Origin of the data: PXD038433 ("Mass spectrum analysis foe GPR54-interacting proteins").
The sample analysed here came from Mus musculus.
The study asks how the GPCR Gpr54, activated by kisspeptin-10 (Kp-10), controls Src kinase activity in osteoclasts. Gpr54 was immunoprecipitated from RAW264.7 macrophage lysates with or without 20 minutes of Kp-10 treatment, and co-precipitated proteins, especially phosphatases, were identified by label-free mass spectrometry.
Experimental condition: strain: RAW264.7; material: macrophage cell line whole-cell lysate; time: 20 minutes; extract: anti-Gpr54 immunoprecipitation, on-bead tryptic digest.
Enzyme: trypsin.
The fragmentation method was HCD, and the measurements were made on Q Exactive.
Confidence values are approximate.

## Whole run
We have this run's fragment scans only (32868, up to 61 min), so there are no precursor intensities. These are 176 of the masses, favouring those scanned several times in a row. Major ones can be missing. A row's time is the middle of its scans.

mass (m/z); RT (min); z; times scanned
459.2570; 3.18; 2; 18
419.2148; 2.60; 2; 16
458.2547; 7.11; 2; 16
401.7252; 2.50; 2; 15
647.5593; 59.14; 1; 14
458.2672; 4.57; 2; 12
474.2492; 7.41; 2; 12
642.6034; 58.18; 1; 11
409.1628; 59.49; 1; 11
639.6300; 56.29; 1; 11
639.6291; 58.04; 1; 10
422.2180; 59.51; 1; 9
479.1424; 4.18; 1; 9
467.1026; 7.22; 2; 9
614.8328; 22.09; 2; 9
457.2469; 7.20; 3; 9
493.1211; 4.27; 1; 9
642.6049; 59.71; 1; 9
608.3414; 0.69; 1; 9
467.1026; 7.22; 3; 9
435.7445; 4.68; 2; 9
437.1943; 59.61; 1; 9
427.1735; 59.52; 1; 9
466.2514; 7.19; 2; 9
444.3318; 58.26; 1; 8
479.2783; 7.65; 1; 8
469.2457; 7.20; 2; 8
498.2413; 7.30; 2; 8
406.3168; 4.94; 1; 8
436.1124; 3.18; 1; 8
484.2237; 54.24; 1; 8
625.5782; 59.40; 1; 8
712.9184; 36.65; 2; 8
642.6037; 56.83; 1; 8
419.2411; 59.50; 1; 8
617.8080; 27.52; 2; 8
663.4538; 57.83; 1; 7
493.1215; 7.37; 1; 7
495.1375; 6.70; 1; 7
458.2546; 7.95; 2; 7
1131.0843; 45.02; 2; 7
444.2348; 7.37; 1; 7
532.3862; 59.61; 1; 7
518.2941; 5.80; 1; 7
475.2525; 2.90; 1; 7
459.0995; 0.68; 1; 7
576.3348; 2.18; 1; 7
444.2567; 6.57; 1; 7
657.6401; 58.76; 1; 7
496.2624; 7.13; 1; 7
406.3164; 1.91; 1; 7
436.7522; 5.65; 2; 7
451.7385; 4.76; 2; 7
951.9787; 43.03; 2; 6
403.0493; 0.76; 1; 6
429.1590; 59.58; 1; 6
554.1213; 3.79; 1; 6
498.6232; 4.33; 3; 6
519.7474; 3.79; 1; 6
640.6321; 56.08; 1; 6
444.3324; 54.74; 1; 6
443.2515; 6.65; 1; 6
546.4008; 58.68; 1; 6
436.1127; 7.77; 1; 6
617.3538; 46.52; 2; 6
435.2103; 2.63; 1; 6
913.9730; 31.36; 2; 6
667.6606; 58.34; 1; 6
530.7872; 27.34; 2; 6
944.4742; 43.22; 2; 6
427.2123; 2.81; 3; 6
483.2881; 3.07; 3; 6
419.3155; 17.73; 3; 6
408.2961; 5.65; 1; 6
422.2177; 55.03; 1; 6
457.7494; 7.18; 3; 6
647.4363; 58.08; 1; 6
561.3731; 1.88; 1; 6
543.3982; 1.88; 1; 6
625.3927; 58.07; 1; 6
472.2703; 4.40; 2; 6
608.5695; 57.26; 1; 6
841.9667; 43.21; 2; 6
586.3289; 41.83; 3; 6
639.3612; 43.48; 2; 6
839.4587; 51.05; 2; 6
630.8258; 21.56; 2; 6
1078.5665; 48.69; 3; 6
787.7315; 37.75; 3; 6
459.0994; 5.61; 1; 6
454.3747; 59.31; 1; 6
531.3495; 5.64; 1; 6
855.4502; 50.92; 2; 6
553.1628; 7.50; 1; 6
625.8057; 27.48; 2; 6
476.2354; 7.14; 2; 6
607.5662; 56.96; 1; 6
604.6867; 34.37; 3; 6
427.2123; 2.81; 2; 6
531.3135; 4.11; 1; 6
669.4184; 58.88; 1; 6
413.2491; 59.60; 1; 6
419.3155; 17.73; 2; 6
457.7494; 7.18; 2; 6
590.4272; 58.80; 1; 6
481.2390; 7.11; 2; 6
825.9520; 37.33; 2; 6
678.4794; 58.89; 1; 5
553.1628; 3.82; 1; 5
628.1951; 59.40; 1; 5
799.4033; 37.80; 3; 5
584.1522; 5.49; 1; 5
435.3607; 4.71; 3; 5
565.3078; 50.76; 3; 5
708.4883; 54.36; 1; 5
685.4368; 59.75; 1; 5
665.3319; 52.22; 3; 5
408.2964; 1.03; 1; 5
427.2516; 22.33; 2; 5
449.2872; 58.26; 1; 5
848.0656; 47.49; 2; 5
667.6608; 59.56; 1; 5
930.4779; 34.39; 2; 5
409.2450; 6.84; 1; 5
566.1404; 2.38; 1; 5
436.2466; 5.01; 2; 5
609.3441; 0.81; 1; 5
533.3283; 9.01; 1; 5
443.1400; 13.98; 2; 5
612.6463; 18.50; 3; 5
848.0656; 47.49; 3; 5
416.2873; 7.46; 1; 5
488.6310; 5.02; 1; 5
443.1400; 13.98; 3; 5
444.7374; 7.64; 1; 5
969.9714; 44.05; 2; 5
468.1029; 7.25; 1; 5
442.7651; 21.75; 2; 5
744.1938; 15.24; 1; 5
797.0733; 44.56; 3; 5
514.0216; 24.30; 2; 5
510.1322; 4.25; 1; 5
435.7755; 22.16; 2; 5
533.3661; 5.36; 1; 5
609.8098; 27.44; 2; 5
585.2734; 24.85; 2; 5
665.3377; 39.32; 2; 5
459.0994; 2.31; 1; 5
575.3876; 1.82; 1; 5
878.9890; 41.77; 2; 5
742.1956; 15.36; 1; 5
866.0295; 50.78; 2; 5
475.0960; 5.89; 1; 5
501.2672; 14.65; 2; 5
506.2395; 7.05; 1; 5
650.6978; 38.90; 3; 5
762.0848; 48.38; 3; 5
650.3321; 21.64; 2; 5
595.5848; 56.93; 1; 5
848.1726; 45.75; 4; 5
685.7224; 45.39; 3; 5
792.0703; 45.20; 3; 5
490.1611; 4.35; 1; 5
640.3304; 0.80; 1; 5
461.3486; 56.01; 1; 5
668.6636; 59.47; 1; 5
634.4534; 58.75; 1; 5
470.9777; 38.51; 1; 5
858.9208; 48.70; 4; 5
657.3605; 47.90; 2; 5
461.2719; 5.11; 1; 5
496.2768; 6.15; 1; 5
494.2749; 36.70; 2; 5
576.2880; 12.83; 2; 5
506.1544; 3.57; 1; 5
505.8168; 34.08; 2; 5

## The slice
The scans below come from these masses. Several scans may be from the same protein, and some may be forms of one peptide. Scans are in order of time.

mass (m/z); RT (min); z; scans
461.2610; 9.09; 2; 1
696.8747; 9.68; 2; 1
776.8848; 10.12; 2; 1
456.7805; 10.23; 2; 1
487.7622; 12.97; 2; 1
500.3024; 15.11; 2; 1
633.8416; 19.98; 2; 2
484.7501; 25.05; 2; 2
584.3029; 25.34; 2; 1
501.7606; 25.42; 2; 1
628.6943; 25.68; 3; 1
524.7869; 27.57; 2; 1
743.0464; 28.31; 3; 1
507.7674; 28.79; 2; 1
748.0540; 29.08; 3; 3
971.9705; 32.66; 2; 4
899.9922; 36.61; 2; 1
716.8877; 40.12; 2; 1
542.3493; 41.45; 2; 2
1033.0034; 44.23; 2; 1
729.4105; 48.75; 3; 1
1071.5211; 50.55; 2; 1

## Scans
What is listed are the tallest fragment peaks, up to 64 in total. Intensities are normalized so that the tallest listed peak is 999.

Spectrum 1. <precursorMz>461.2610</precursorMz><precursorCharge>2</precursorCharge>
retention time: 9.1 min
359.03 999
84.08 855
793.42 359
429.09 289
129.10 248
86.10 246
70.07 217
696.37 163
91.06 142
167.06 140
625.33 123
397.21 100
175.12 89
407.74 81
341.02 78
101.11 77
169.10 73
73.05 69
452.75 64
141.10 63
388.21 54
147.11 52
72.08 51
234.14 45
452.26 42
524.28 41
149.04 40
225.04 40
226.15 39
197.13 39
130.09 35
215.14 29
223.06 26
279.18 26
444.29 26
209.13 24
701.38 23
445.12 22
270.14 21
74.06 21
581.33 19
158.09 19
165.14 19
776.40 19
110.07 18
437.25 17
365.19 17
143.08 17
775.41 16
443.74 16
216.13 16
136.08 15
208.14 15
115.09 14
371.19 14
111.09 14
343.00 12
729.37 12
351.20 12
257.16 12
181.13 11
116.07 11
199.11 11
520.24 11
Peaks accounted for: 175.12: y1 +R, 437.25: y3 +YV, 524.28: y4 +S, 625.33: y5 +T, 696.37: y6 +A, 793.42: y7 +P, 397.21: y7++, 226.15: b2 +KP, 158.09: y1-NH3, 257.16: y2-NH3, 775.41: y7-H2O, 776.40: y7-NH3, 388.21: y7-H2O++, 208.14: b2-H2O, 209.13: b2-NH3, 279.18: b3-H2O, 101.11: a1, 452.26: p-H2O++, 452.75: p-NH3++, 270.14: PAT internal, 520.24: PATSY internal, 70.07: imm(P), 72.08: imm(V), 74.06: imm(T), 84.08: imm(K-NH3), 136.08: imm(Y)
Interpretation: KPATSYVR
P(correct): 99%

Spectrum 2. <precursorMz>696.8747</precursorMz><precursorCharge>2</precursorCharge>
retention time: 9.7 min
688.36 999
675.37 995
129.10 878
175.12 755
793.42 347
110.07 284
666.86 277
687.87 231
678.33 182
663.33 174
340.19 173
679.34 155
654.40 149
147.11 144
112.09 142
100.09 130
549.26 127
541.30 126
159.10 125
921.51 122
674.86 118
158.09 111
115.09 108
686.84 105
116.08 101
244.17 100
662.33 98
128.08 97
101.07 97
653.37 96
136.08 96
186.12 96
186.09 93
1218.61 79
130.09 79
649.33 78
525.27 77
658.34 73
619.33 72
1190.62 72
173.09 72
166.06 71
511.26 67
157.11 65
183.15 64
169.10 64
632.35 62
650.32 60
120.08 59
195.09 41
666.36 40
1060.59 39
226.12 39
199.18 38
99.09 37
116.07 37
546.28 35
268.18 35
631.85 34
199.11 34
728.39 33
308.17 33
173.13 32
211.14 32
Peaks accounted for: 175.12: y1 +R, 793.42: y7, 921.51: y8 +K, 631.85: y11++ +GQR, 1218.61: b11, 157.11: y1-H2O, 158.09: y1-NH3, 679.34: y6-NH3, 1060.59: y9-NH3, 340.19: b6-H2O++, 1190.62: a11, 688.36: p-NH3++, 101.07: imm(Q), 112.09: imm(R-NH3), 136.08: imm(Y)
Interpretation: [+43.0058]-SGQRKPATSYVR
P(correct): 35%

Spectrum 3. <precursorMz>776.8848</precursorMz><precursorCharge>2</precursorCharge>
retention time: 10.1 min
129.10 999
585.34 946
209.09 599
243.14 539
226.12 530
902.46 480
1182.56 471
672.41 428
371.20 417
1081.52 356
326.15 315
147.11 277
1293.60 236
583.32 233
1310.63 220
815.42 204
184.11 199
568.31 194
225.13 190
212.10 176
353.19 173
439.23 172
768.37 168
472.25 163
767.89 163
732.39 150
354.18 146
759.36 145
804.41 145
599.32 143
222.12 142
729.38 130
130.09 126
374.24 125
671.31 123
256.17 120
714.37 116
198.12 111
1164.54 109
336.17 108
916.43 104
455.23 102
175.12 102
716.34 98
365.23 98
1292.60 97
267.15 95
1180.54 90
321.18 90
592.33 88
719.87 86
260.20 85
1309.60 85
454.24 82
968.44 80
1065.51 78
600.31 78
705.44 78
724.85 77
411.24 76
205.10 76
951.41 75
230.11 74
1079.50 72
Peaks accounted for: nothing assigned
Interpretation: no reliable match

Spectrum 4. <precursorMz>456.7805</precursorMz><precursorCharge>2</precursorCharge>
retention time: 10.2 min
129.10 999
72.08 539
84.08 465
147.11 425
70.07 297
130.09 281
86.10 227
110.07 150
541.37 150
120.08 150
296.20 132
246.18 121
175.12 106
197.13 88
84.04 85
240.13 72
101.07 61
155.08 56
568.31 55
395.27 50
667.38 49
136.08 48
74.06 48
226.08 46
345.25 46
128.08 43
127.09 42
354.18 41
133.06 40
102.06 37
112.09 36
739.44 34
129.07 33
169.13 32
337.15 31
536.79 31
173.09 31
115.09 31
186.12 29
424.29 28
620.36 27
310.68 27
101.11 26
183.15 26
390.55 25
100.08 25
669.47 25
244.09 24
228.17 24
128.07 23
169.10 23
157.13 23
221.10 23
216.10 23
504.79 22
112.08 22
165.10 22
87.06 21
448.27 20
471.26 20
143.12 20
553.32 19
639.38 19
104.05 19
Peaks accounted for: 147.11: y1 +K, 246.18: y2 +V, 345.25: y3 +V, 541.37: y5 +PV, 669.47: y6 +K, 244.09: b2 +[+27.9949]-SQ, 568.31: b5 +KPV, 667.38: b6 +V, 129.10: y1-H2O, 130.09: y1-NH3, 228.17: y2-H2O, 226.08: b2-H2O, 354.18: b3-H2O, 216.10: a2, 639.38: a6, 448.27: p-NH3++, 296.20: PVV internal, 395.27: PVVV internal, 424.29: KPVV internal, 70.07: imm(P), 72.08: imm(V), 84.04: imm(Q-NH3), 84.08: imm(K-NH3), 101.07: imm(Q), 101.11: imm(K)
Interpretation: [+27.9949]-SQKPVVVK
P(correct): 90%

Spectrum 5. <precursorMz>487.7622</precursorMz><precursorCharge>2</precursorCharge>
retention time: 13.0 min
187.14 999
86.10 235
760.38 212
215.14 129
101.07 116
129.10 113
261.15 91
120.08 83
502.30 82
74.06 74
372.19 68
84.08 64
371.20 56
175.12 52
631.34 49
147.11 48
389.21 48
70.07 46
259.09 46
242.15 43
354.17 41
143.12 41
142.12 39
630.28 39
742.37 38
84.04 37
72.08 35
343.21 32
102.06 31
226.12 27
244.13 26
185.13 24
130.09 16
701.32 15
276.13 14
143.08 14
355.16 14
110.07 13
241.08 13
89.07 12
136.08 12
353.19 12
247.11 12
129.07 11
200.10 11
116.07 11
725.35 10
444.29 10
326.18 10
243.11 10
Peaks accounted for: 147.11: y1 +K, 261.15: y2 +N, 389.21: y3 +Q, 502.30: y4 +L, 631.34: y5 +E, 760.38: y6 +E, 215.14: b2 +TI, 129.10: y1-H2O, 130.09: y1-NH3, 244.13: y2-NH3, 371.20: y3-H2O, 372.19: y3-NH3, 742.37: y6-H2O, 326.18: b3-H2O, 74.06: a1, 187.14: a2, 241.08: EE-H2O internal, 242.15: LQ internal, 243.11: QN internal, 259.09: EE internal, 84.04: imm(E-H2O), 84.08: imm(K-NH3), 86.10: imm(L/I), 101.07: imm(Q), 102.06: imm(E)
Interpretation: TIEELQNK
P(correct): 99%

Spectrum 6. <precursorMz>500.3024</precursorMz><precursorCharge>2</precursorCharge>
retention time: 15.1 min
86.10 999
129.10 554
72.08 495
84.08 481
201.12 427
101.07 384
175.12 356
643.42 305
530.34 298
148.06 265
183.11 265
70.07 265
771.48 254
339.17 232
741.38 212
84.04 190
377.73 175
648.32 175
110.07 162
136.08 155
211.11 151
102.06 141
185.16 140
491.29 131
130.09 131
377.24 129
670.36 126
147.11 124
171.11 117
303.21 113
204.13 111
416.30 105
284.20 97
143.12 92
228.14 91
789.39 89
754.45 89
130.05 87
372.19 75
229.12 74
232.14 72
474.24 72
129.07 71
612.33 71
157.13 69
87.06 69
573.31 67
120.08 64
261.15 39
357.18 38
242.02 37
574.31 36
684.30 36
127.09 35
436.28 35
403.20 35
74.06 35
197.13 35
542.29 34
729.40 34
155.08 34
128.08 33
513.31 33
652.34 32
Peaks accounted for: 175.12: y1 +R, 303.21: y2 +K, 416.30: y3 +L, 530.34: y4 +N, 643.42: y5 +I, 228.14: b2 +QV, 357.18: b3 +E, 513.31: y4-NH3, 754.45: y6-H2O, 377.73: y6-H2O++, 211.11: b2-NH3, 339.17: b3-H2O, 101.07: a1, 491.29: p-H2O++, 201.12: VE-CO internal, 229.12: VE internal, 72.08: imm(V), 84.04: imm(E-H2O), 84.08: imm(K-NH3), 86.10: imm(L/I), 87.06: imm(N), 102.06: imm(E)
Interpretation: QVEINLKR
P(correct): 99%

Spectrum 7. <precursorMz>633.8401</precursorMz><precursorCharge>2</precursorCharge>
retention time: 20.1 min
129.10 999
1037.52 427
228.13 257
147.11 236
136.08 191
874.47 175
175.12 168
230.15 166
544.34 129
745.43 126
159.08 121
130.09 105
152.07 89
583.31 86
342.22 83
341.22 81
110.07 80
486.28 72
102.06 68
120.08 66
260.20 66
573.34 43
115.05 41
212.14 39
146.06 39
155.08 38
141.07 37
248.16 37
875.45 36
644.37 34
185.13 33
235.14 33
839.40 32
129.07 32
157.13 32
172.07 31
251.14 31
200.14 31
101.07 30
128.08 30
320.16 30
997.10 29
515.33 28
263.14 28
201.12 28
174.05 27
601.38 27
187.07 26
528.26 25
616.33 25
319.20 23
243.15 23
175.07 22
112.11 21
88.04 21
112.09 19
Peaks accounted for: 175.12: y1 +R, 515.33: y4 +LNL, 644.37: y5 +E, 745.43: y6 +T, 874.47: y7 +E, 1037.52: y8 +Y, 583.31: y9++ +K, 230.15: b2 +TK, 212.14: b2-H2O, 341.22: LNL internal, 102.06: imm(E), 112.09: imm(R-NH3), 136.08: imm(Y)
Interpretation: TKYETELNLR
P(correct): 90%

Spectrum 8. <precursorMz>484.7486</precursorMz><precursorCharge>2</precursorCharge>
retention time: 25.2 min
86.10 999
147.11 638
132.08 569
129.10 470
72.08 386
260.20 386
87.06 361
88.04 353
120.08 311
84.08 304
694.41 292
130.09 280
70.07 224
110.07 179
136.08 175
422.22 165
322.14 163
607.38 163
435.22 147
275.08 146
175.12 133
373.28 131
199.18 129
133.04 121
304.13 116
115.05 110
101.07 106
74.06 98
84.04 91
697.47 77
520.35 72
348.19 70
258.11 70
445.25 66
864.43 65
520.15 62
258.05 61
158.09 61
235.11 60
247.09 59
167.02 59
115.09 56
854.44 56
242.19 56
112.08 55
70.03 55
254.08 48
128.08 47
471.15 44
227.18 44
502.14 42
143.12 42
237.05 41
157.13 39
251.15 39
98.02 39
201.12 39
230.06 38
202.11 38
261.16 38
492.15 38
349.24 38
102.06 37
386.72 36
Peaks accounted for: 147.11: y1 +K, 260.20: y2 +I, 373.28: y3 +L, 520.35: y4 +F, 607.38: y5 +S, 694.41: y6 +S, 854.44: y7 +C[+57.0215], 275.08: b2 +NC[+57.0215], 129.10: y1-H2O, 130.09: y1-NH3, 242.19: y2-H2O, 258.05: b2-NH3, 87.06: a1, 247.09: a2, 199.18: LI-CO internal, 227.18: LI internal, 235.11: SF internal, 261.16: FL internal, 304.13: SSF-H2O internal, 322.14: SSF internal, 348.19: SFL internal, 435.22: SSFL internal, 84.08: imm(K-NH3), 86.10: imm(L/I), 120.08: imm(F), 133.04: imm(C(cam))
Interpretation: NC[+57.0215]SSFLIK
P(correct): 99%

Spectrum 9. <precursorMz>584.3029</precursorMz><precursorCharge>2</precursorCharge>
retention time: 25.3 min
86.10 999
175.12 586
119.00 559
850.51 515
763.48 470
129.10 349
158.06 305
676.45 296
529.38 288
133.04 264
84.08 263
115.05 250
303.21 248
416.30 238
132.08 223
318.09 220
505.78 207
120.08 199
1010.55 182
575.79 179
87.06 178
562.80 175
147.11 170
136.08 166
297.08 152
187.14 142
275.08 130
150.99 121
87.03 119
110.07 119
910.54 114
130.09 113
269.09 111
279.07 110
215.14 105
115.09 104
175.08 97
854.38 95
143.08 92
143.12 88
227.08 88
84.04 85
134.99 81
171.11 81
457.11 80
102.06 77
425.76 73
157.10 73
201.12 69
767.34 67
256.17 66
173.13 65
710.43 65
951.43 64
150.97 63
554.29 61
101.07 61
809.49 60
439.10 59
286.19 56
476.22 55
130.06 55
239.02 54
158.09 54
Peaks accounted for: 175.12: y1 +R, 303.21: y2 +K, 416.30: y3 +I, 529.38: y4 +L, 676.45: y5 +F, 763.48: y6 +S, 850.51: y7 +S, 425.76: y7++, 1010.55: y8 +C[+57.0215], 505.78: y8++, 158.06: b1 +[+43.0058]-N, 318.09: b2 +C[+57.0215], 158.09: y1-NH3, 286.19: y2-NH3, 130.06: a1, 575.79: p-NH3++, 84.08: imm(K-NH3), 86.10: imm(L/I), 87.06: imm(N), 120.08: imm(F), 133.04: imm(C(cam))
Interpretation: [+43.0058]-NC[+57.0215]SSFLIKR
P(correct): 90%

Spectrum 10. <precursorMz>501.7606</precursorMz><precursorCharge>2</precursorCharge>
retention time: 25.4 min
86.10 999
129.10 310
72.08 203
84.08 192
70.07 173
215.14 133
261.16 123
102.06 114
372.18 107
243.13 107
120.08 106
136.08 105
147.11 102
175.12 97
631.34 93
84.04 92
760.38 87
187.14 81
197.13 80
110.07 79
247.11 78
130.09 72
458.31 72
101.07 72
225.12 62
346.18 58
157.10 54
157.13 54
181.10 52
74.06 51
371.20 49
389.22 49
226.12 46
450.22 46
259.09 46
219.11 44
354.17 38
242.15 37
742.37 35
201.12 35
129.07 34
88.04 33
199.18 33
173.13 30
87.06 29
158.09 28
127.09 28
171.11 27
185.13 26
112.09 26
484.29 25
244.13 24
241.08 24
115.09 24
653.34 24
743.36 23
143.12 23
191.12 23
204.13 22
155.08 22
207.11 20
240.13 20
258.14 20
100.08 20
Against scan 5, this peptide measures about 28.00 Da heavier. The peaks in common include that scan's y1, y2, y3, y5 and y6. Shifted by that mass: that scan's b2 to 243.13.
Peaks accounted for: 147.11: y1 +K, 261.16: y2 +N, 389.22: y3 +Q, 631.34: y5 +EL, 760.38: y6 +E, 243.13: b2 +[+27.9949]-TI, 129.10: y1-H2O, 130.09: y1-NH3, 244.13: y2-NH3, 371.20: y3-H2O, 484.29: y4-H2O, 743.36: y6-NH3, 225.12: b2-H2O, 354.17: b3-H2O, 102.06: a1, 215.14: a2, 241.08: EE-H2O internal, 242.15: LQ internal, 259.09: EE internal, 74.06: imm(T), 84.04: imm(E-H2O), 84.08: imm(K-NH3), 86.10: imm(L/I), 87.06: imm(N), 101.07: imm(Q)
Interpretation: [+27.9949]-TIEELQNK
P(correct): 85%

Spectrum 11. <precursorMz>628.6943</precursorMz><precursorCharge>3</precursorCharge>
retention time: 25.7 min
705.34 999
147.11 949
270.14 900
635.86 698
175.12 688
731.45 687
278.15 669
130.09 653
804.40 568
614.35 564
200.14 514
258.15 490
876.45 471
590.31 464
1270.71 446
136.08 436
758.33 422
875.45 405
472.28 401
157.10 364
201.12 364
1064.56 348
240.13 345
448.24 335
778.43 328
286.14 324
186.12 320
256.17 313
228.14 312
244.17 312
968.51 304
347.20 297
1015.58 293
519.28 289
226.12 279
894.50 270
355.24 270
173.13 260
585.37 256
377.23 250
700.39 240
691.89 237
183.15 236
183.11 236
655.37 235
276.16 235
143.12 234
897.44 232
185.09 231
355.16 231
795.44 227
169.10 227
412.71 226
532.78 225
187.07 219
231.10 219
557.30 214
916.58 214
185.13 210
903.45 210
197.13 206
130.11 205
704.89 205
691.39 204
Peaks accounted for: 147.11: y1 +K, 278.15: y2 +M, 377.23: y3 +V, 731.45: y7, 916.58: y9 +GK, 1270.71: y13, 635.86: y13++, 700.39: y14++ +E, 778.43: y16++ +GV, 614.35: b6, 968.51: b10, 655.37: b14++, 704.89: b15++ +V, 130.09: y1-NH3, 691.39: y14-H2O++, 347.20: b7-H2O++, 795.44: b17-NH3++, 240.13: PAA internal, 256.17: VGV internal, 258.15: TVG internal, 286.14: GVE internal, 355.16: PAAD internal, 355.24: GVVV internal, 691.89: y14-H2O++ iso1
Interpretation: KTVGVEPAADGKGVVVVMK
P(correct): 99%

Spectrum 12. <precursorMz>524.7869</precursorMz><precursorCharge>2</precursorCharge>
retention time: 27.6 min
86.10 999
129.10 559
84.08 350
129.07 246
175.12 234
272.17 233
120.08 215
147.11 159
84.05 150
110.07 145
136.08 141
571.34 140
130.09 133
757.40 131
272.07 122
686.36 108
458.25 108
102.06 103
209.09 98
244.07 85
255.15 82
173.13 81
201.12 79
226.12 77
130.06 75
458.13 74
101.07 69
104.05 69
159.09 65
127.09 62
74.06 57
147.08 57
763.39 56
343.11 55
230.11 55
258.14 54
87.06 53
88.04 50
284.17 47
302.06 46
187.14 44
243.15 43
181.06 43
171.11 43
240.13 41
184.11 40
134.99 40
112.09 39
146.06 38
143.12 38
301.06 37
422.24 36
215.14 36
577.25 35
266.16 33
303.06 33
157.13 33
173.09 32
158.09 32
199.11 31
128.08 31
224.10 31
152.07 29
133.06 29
Peaks accounted for: nothing assigned
Interpretation: unidentified

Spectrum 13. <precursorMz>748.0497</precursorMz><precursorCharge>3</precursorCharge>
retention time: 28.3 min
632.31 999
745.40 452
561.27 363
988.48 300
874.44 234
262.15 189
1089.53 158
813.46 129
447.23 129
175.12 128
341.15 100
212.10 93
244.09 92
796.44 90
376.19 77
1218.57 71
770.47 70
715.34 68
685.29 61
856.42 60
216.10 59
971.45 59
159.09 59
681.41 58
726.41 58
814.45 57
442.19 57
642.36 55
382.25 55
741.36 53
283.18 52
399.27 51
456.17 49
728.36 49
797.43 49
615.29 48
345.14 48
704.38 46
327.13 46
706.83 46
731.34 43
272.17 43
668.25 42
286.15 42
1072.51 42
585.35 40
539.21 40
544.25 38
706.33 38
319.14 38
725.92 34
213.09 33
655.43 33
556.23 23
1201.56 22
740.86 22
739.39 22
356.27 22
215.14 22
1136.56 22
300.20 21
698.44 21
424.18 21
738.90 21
Peaks accounted for: 175.12: y1 +R, 262.15: y2 +S, 376.19: y3 +N, 447.23: y4 +A, 561.27: y5 +N, 632.31: y6 +A, 745.40: y7 +I, 874.44: y8 +E, 988.48: y9 +N, 1089.53: y10 +T, 1218.57: y11 +E, 715.34: y13++ +PN, 300.20: b2 +[+43.0058]-KK, 399.27: b3 +V, 585.35: b4 +W, 698.44: b5 +L, 813.46: b6 +D, 544.25: y5-NH3, 615.29: y6-NH3, 728.36: y7-NH3, 856.42: y8-H2O, 971.45: y9-NH3, 1072.51: y10-NH3, 1201.56: y11-NH3, 706.33: y13-H2O++, 283.18: b2-NH3, 382.25: b3-NH3, 681.41: b5-NH3, 796.44: b6-NH3, 740.86: b12-NH3++, 212.10: PN internal, 213.09: DP internal, 216.10: TN internal, 244.09: NE internal, 286.15: VW internal, 327.13: DPN internal, 341.15: PNE internal, 345.14: NET internal, 442.19: PNET internal, 456.17: DPNE internal, 159.09: imm(W), 706.83: y13-H2O++ iso1
Interpretation: [+43.0058]-KKVWLDPNETNEIANANSR
P(correct): 65%
Could also be: KK[+43.0058]VWLDPNETNEIANANSR 25%
Localization is not certain.

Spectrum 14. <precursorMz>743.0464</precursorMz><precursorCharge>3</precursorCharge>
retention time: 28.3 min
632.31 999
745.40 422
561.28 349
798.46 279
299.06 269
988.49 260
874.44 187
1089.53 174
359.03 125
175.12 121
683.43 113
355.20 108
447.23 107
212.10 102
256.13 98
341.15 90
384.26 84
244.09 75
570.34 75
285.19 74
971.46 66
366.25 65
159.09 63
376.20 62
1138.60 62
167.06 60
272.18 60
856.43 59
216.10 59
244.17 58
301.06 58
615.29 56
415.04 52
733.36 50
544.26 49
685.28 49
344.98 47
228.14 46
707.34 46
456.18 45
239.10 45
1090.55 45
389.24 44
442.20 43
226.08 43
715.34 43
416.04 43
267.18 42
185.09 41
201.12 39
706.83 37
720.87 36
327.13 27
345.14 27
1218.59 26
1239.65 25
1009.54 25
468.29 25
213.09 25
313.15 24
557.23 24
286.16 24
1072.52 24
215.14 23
Peaks accounted for: 175.12: y1 +R, 376.20: y3 +NS, 447.23: y4 +A, 561.28: y5 +N, 632.31: y6 +A, 745.40: y7 +I, 874.44: y8 +E, 988.49: y9 +N, 1089.53: y10 +T, 1218.59: y11 +E, 715.34: y13++ +PN, 285.19: b2 +KK[+27.9949], 384.26: b3 +V, 570.34: b4 +W, 683.43: b5 +L, 798.46: b6 +D, 1009.54: b8 +PN, 1138.60: b9 +E, 1239.65: b10 +T, 544.26: y5-NH3, 615.29: y6-NH3, 856.43: y8-H2O, 971.46: y9-NH3, 706.83: y13-NH3++, 267.18: b2-H2O, 366.25: b3-H2O, 733.36: b12-NH3++, 185.09: DP-CO internal, 212.10: PN internal, 213.09: DP internal, 216.10: TN internal, 226.08: NE-H2O internal, 244.09: NE internal, 286.16: VW internal, 327.13: DPN internal, 341.15: PNE internal, 345.14: NET internal, 442.20: PNET internal, 456.18: DPNE internal, 685.28: PNETNE internal, 159.09: imm(W)
Interpretation: KK[+27.9949]VWLDPNETNEIANANSR
P(correct): 65%
Could also be: [+27.9949]-KKVWLDPNETNEIANANSR 15%; K[+27.9949]KVWLDPNETNEIANANSR 5%
Localization is not certain.

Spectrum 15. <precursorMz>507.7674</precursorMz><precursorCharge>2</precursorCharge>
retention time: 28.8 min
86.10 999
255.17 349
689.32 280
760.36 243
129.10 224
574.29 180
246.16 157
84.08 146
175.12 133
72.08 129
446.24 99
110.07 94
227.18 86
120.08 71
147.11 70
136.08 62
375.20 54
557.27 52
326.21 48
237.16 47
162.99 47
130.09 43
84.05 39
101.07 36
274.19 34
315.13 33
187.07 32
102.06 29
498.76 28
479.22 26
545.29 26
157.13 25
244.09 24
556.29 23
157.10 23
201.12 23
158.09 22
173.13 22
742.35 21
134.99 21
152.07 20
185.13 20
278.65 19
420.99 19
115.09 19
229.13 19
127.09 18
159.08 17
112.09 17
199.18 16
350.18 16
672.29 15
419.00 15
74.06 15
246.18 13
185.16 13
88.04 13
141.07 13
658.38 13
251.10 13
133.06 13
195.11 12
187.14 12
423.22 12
Peaks accounted for: 175.12: y1 +R, 246.16: y2 +A, 375.20: y3 +E, 446.24: y4 +A, 574.29: y5 +Q, 689.32: y6 +D, 760.36: y7 +A, 255.17: b2 +[+27.9949]-LL, 326.21: b3 +A, 158.09: y1-NH3, 229.13: y2-NH3, 556.29: y5-H2O, 557.27: y5-NH3, 278.65: y5-H2O++, 672.29: y6-NH3, 742.35: y7-H2O, 237.16: b2-H2O, 423.22: b4-H2O, 227.18: a2, 498.76: p-H2O++, 157.13: LA-CO internal, 159.08: AD-CO internal, 185.13: LA internal, 187.07: AD internal, 244.09: DQ internal, 315.13: ADQ internal, 84.05: imm(E-H2O), 86.10: imm(L/I), 88.04: imm(D), 101.07: imm(Q), 102.06: imm(E), 112.09: imm(R-NH3)
Interpretation: [+27.9949]-LLADQAEAR
P(correct): 80%

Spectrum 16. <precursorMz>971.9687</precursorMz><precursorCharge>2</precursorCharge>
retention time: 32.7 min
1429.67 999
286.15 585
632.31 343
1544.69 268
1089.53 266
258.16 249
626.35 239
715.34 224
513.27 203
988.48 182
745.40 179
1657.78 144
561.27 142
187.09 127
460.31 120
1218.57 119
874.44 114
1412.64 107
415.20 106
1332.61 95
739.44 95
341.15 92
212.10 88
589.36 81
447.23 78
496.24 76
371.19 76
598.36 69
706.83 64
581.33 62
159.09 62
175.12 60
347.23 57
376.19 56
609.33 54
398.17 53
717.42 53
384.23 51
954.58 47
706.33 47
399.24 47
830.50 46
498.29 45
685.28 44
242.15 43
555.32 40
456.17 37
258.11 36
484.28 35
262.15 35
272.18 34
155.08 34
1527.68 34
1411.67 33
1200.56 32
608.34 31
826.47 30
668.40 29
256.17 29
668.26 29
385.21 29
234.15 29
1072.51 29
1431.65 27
Peaks accounted for: 175.12: y1 +R, 262.15: y2 +S, 376.19: y3 +N, 447.23: y4 +A, 561.27: y5 +N, 632.31: y6 +A, 745.40: y7 +I, 874.44: y8 +E, 988.48: y9 +N, 1089.53: y10 +T, 1218.57: y11 +E, 1332.61: y12 +N, 1429.67: y13 +P, 715.34: y13++, 1544.69: y14 +D, 1657.78: y15 +L, 286.15: b2 +VW, 399.24: b3 +L, 1072.51: y10-NH3, 1200.56: y11-H2O, 1411.67: y13-H2O, 1412.64: y13-NH3, 706.33: y13-H2O++, 706.83: y13-NH3++, 1527.68: y14-NH3, 258.16: a2, 212.10: PN internal, 341.15: PNE internal, 415.20: WLD internal, 456.17: DPNE internal, 685.28: PNETNE internal, 159.09: imm(W)
Interpretation: VWLDPNETNEIANANSR
P(correct): 99%

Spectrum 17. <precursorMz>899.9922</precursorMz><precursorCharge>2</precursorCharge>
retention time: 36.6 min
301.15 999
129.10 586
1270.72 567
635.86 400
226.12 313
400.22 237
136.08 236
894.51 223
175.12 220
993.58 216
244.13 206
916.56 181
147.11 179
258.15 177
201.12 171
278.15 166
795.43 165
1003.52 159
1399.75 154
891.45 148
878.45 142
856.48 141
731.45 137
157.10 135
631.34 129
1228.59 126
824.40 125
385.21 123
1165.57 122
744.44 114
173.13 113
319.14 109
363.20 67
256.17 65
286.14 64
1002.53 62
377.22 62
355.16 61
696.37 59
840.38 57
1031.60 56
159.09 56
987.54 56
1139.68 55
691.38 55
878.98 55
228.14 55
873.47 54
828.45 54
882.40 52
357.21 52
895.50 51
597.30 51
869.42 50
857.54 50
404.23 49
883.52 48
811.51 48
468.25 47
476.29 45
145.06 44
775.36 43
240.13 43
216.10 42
Compared with scan 11, the neutral mass is about 85.09 Da lighter. Shared peaks include scan 11's y1, y2, y3, y7, y9, y13 and y13++.
Peaks accounted for: 147.11: y1 +K, 278.15: y2 +M, 377.22: y3 +V, 476.29: y4 +V, 731.45: y7 +GVV, 916.56: y9 +GK, 1031.60: y10 +D, 1270.72: y13 +PAA, 635.86: y13++, 1399.75: y14 +E, 145.06: b1 +[+43.0058]-T, 244.13: b2 +V, 301.15: b3 +G, 400.22: b4 +V, 129.10: y1-H2O, 691.38: y14-H2O++, 226.12: b2-H2O, 157.10: VG internal, 240.13: PAA internal, 256.17: VGV internal, 286.14: GVE internal, 355.16: PAAD internal, 385.21: VGVE internal
Interpretation: [+43.0058]-TVGVEPAADGKGVVVVMK
P(correct): 90%

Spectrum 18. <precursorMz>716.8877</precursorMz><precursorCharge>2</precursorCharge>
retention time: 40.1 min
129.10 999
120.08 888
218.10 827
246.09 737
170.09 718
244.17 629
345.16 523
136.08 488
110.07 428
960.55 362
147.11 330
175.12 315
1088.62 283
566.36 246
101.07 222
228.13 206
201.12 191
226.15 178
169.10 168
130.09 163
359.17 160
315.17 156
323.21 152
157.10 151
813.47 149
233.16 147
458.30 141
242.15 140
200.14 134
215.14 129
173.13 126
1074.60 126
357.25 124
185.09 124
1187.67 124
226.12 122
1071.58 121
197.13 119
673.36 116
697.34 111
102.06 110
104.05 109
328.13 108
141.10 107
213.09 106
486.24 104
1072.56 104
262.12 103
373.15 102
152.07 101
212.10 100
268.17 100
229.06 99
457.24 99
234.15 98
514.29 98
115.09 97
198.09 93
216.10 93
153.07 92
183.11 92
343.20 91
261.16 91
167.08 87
Peaks accounted for: 147.11: y1 +K, 244.17: y2 +P, 357.25: y3 +L, 458.30: y4 +T, 960.55: y8, 1088.62: y9 +Q, 1187.67: y10 +V, 246.09: b2 +NM, 345.16: b3 +V, 129.10: y1-H2O, 130.09: y1-NH3, 226.15: y2-H2O, 1071.58: y9-NH3, 229.06: b2-NH3, 328.13: b3-NH3, 218.10: a2, 197.13: TL-H2O internal, 200.14: VQ-CO internal, 215.14: TL internal, 228.13: VQ internal, 242.15: LQ internal, 262.12: FN internal, 343.20: LQT internal, 457.24: NLQT internal, 101.07: imm(Q), 104.05: imm(M), 120.08: imm(F)
Interpretation: NMVQFNLQTLPK
P(correct): 99%

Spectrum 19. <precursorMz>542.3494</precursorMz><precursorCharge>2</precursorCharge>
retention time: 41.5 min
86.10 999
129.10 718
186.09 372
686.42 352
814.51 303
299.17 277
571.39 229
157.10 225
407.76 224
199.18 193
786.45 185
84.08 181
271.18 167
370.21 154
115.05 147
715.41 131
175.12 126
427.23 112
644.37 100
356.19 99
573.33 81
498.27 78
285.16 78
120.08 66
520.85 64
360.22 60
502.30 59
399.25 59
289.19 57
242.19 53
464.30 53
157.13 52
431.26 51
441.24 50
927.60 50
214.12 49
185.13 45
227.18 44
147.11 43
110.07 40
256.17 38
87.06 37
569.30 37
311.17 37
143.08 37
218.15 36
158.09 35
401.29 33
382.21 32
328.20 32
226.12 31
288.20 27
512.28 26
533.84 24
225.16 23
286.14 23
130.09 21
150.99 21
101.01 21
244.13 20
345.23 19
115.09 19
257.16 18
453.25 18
Peaks accounted for: 175.12: y1 +R, 288.20: y2 +I, 401.29: y3 +I, 571.39: y5 +GL, 686.42: y6 +D, 814.51: y7 +K, 407.76: y7++, 927.60: y8 +I, 464.30: y8++, 157.10: b1 +[+43.0058]-L, 158.09: y1-NH3, 271.18: y2-NH3, 399.25: y7-NH3++, 129.10: a1, 242.19: a2, 533.84: p-NH3++, 199.18: LI-CO internal, 227.18: LI internal, 244.13: KD internal, 84.08: imm(K-NH3), 86.10: imm(L/I)
Interpretation: [+43.0058]-LIKDGLIIR
P(correct): 90%

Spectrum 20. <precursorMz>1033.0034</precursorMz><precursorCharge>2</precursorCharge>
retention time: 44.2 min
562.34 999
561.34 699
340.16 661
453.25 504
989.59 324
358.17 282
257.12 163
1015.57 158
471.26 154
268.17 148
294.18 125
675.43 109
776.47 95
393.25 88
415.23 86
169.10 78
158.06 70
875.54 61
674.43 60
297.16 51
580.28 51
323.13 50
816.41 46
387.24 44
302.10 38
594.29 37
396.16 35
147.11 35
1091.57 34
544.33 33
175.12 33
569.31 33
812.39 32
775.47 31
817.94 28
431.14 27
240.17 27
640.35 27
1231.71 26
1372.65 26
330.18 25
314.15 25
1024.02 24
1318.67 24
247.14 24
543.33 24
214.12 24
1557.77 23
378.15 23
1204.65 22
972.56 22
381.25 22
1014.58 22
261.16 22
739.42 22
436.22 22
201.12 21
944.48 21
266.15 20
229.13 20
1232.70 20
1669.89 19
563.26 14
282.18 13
Peaks accounted for: 147.11: y1 +K, 261.16: y2 +N, 594.29: y5 +FGE, 812.39: y7 +FA, 1372.65: y13, 158.06: b1 +[+43.0058]-N, 396.16: b3 +HT, 580.28: b5 +LA, 378.15: b3-H2O, 563.26: b5-NH3
Interpretation: [+43.0058]-NHTLALTDTGSVFAFGENK
P(correct): 40%

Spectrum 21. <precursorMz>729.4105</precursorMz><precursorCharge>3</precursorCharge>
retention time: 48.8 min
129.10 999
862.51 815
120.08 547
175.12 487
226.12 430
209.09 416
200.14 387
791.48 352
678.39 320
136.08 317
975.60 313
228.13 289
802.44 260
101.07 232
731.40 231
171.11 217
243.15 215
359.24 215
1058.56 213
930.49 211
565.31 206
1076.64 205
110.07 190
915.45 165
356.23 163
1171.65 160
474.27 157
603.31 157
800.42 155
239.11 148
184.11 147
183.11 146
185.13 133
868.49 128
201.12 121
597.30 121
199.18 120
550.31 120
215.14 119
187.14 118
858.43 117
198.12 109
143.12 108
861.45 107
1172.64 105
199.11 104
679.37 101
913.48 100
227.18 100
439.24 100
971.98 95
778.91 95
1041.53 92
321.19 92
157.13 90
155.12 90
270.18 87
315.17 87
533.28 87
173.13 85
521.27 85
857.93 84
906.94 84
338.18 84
Peaks accounted for: 175.12: y1 +R, 338.18: y2 +Y, 565.31: y4 +NI, 678.39: y5 +L, 791.48: y6 +L, 862.51: y7 +A, 975.60: y8 +I, 1076.64: y9 +T, 171.11: b1 +[+57.0215]-L, 550.31: b4 +HNK, 533.28: b4-NH3, 439.24: b7-H2O++, 597.30: b10-H2O++, 802.44: b14-H2O++, 143.12: a1, 474.27: KPTF internal, 101.07: imm(Q), 110.07: imm(H), 120.08: imm(F), 136.08: imm(Y)
Interpretation: [+57.0215]-LHNKPTFSQTIALLNIYR
P(correct): 85%

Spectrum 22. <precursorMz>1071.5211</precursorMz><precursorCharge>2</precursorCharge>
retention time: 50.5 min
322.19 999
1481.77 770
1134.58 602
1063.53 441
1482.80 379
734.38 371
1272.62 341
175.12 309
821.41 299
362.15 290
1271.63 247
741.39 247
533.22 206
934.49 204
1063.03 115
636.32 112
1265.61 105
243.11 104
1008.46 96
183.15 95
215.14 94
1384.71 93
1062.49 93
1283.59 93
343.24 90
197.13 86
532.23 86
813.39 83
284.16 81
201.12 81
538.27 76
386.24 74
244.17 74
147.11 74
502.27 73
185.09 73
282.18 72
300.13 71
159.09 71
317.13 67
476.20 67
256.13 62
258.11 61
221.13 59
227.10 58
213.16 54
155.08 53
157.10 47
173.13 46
Peaks accounted for: 175.12: y1 +R, 322.19: y2 +F, 538.27: y4 +TD, 734.38: y6 +PV, 821.41: y7 +S, 934.49: y8 +L, 1063.53: y9 +E, 1134.58: y10 +A, 1271.63: y11 +H, 636.32: y11++, 1384.71: y12 +I, 1481.77: y13 +P, 741.39: y13++, 362.15: b2 +[+27.9949]-WF, 476.20: b3 +N, 533.22: b4 +G, 1008.46: b8, 1062.49: b9-NH3, 1063.03: p-NH3++, 157.10: SP-CO internal, 173.13: LS-CO internal, 185.09: SP internal, 197.13: PV internal, 201.12: LS internal, 284.16: SPV internal, 300.13: NGQ internal, 159.09: imm(W), 1272.62: y11 iso1
Interpretation: [+27.9949]-WFNGQPIHAELSPVTDFR
P(correct): 90%

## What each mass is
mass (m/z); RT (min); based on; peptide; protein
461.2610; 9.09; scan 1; KPATSYVR; Rpl28
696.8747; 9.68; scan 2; [+43.0058]-SGQRKPATSYVR (only a guess); Rpl28, if the peptide is right
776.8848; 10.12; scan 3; unknown; -
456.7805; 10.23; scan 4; [+27.9949]-SQKPVVVK; Rpl28
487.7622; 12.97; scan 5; TIEELQNK; KRT17 of Homo sapiens (or a close relative), a contaminant
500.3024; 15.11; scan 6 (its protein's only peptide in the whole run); QVEINLKR; Lrrc7 (rests on one peptide)
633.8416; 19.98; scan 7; TKYETELNLR; KRT14 of Homo sapiens (or a close relative), a contaminant
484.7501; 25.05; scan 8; NC[+57.0215]SSFLIK; Rpl28
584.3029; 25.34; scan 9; [+43.0058]-NC[+57.0215]SSFLIKR; Rpl28
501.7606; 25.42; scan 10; [+27.9949]-TIEELQNK; KRT17 of Homo sapiens (or a close relative), a contaminant
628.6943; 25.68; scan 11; KTVGVEPAADGKGVVVVMK; Rpl28
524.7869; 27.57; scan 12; unknown; -
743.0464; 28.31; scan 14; KK[+27.9949]VWLDPNETNEIANANSR (site uncertain); Rpl19
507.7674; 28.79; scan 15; [+27.9949]-LLADQAEAR (uncertain); Rpl19, if the peptide is right
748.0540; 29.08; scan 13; [+43.0058]-KKVWLDPNETNEIANANSR (site uncertain); Rpl19
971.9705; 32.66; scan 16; VWLDPNETNEIANANSR; Rpl19
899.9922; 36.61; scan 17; [+43.0058]-TVGVEPAADGKGVVVVMK; Rpl28
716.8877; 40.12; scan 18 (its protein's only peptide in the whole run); NMVQFNLQTLPK; Eif3d (rests on one peptide)
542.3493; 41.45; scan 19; [+43.0058]-LIKDGLIIR; Rpl19
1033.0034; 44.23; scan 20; [+43.0058]-NHTLALTDTGSVFAFGENK (only a guess); Rcc2, if the peptide is right
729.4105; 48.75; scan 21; [+57.0215]-LHNKPTFSQTIALLNIYR; U2af1
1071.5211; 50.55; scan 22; [+27.9949]-WFNGQPIHAELSPVTDFR; U2af1

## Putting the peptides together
- Scans 1, 4, 8, 9, 11 and 17: 6 peptides of Large ribosomal subunit protein eL28 (Rpl28, P41105). These scans cover residues 12-20, 47-65, 72-79 and 120-127 of its 137 residues. Scan 2 may belong here too.
- Scans 13, 14, 16 and 19: 3 peptides of Large ribosomal subunit protein eL19 (Rpl19, P84099). These scans cover residues 20-38 and 44-52 of its 196 residues. Scan 15 may belong here too.
- Scans 21 and 22: 2 peptides of Splicing factor U2AF 35 kDa subunit (U2af1, Q9D883). These scans cover residues 36-53 and 134-151 of its 239 residues.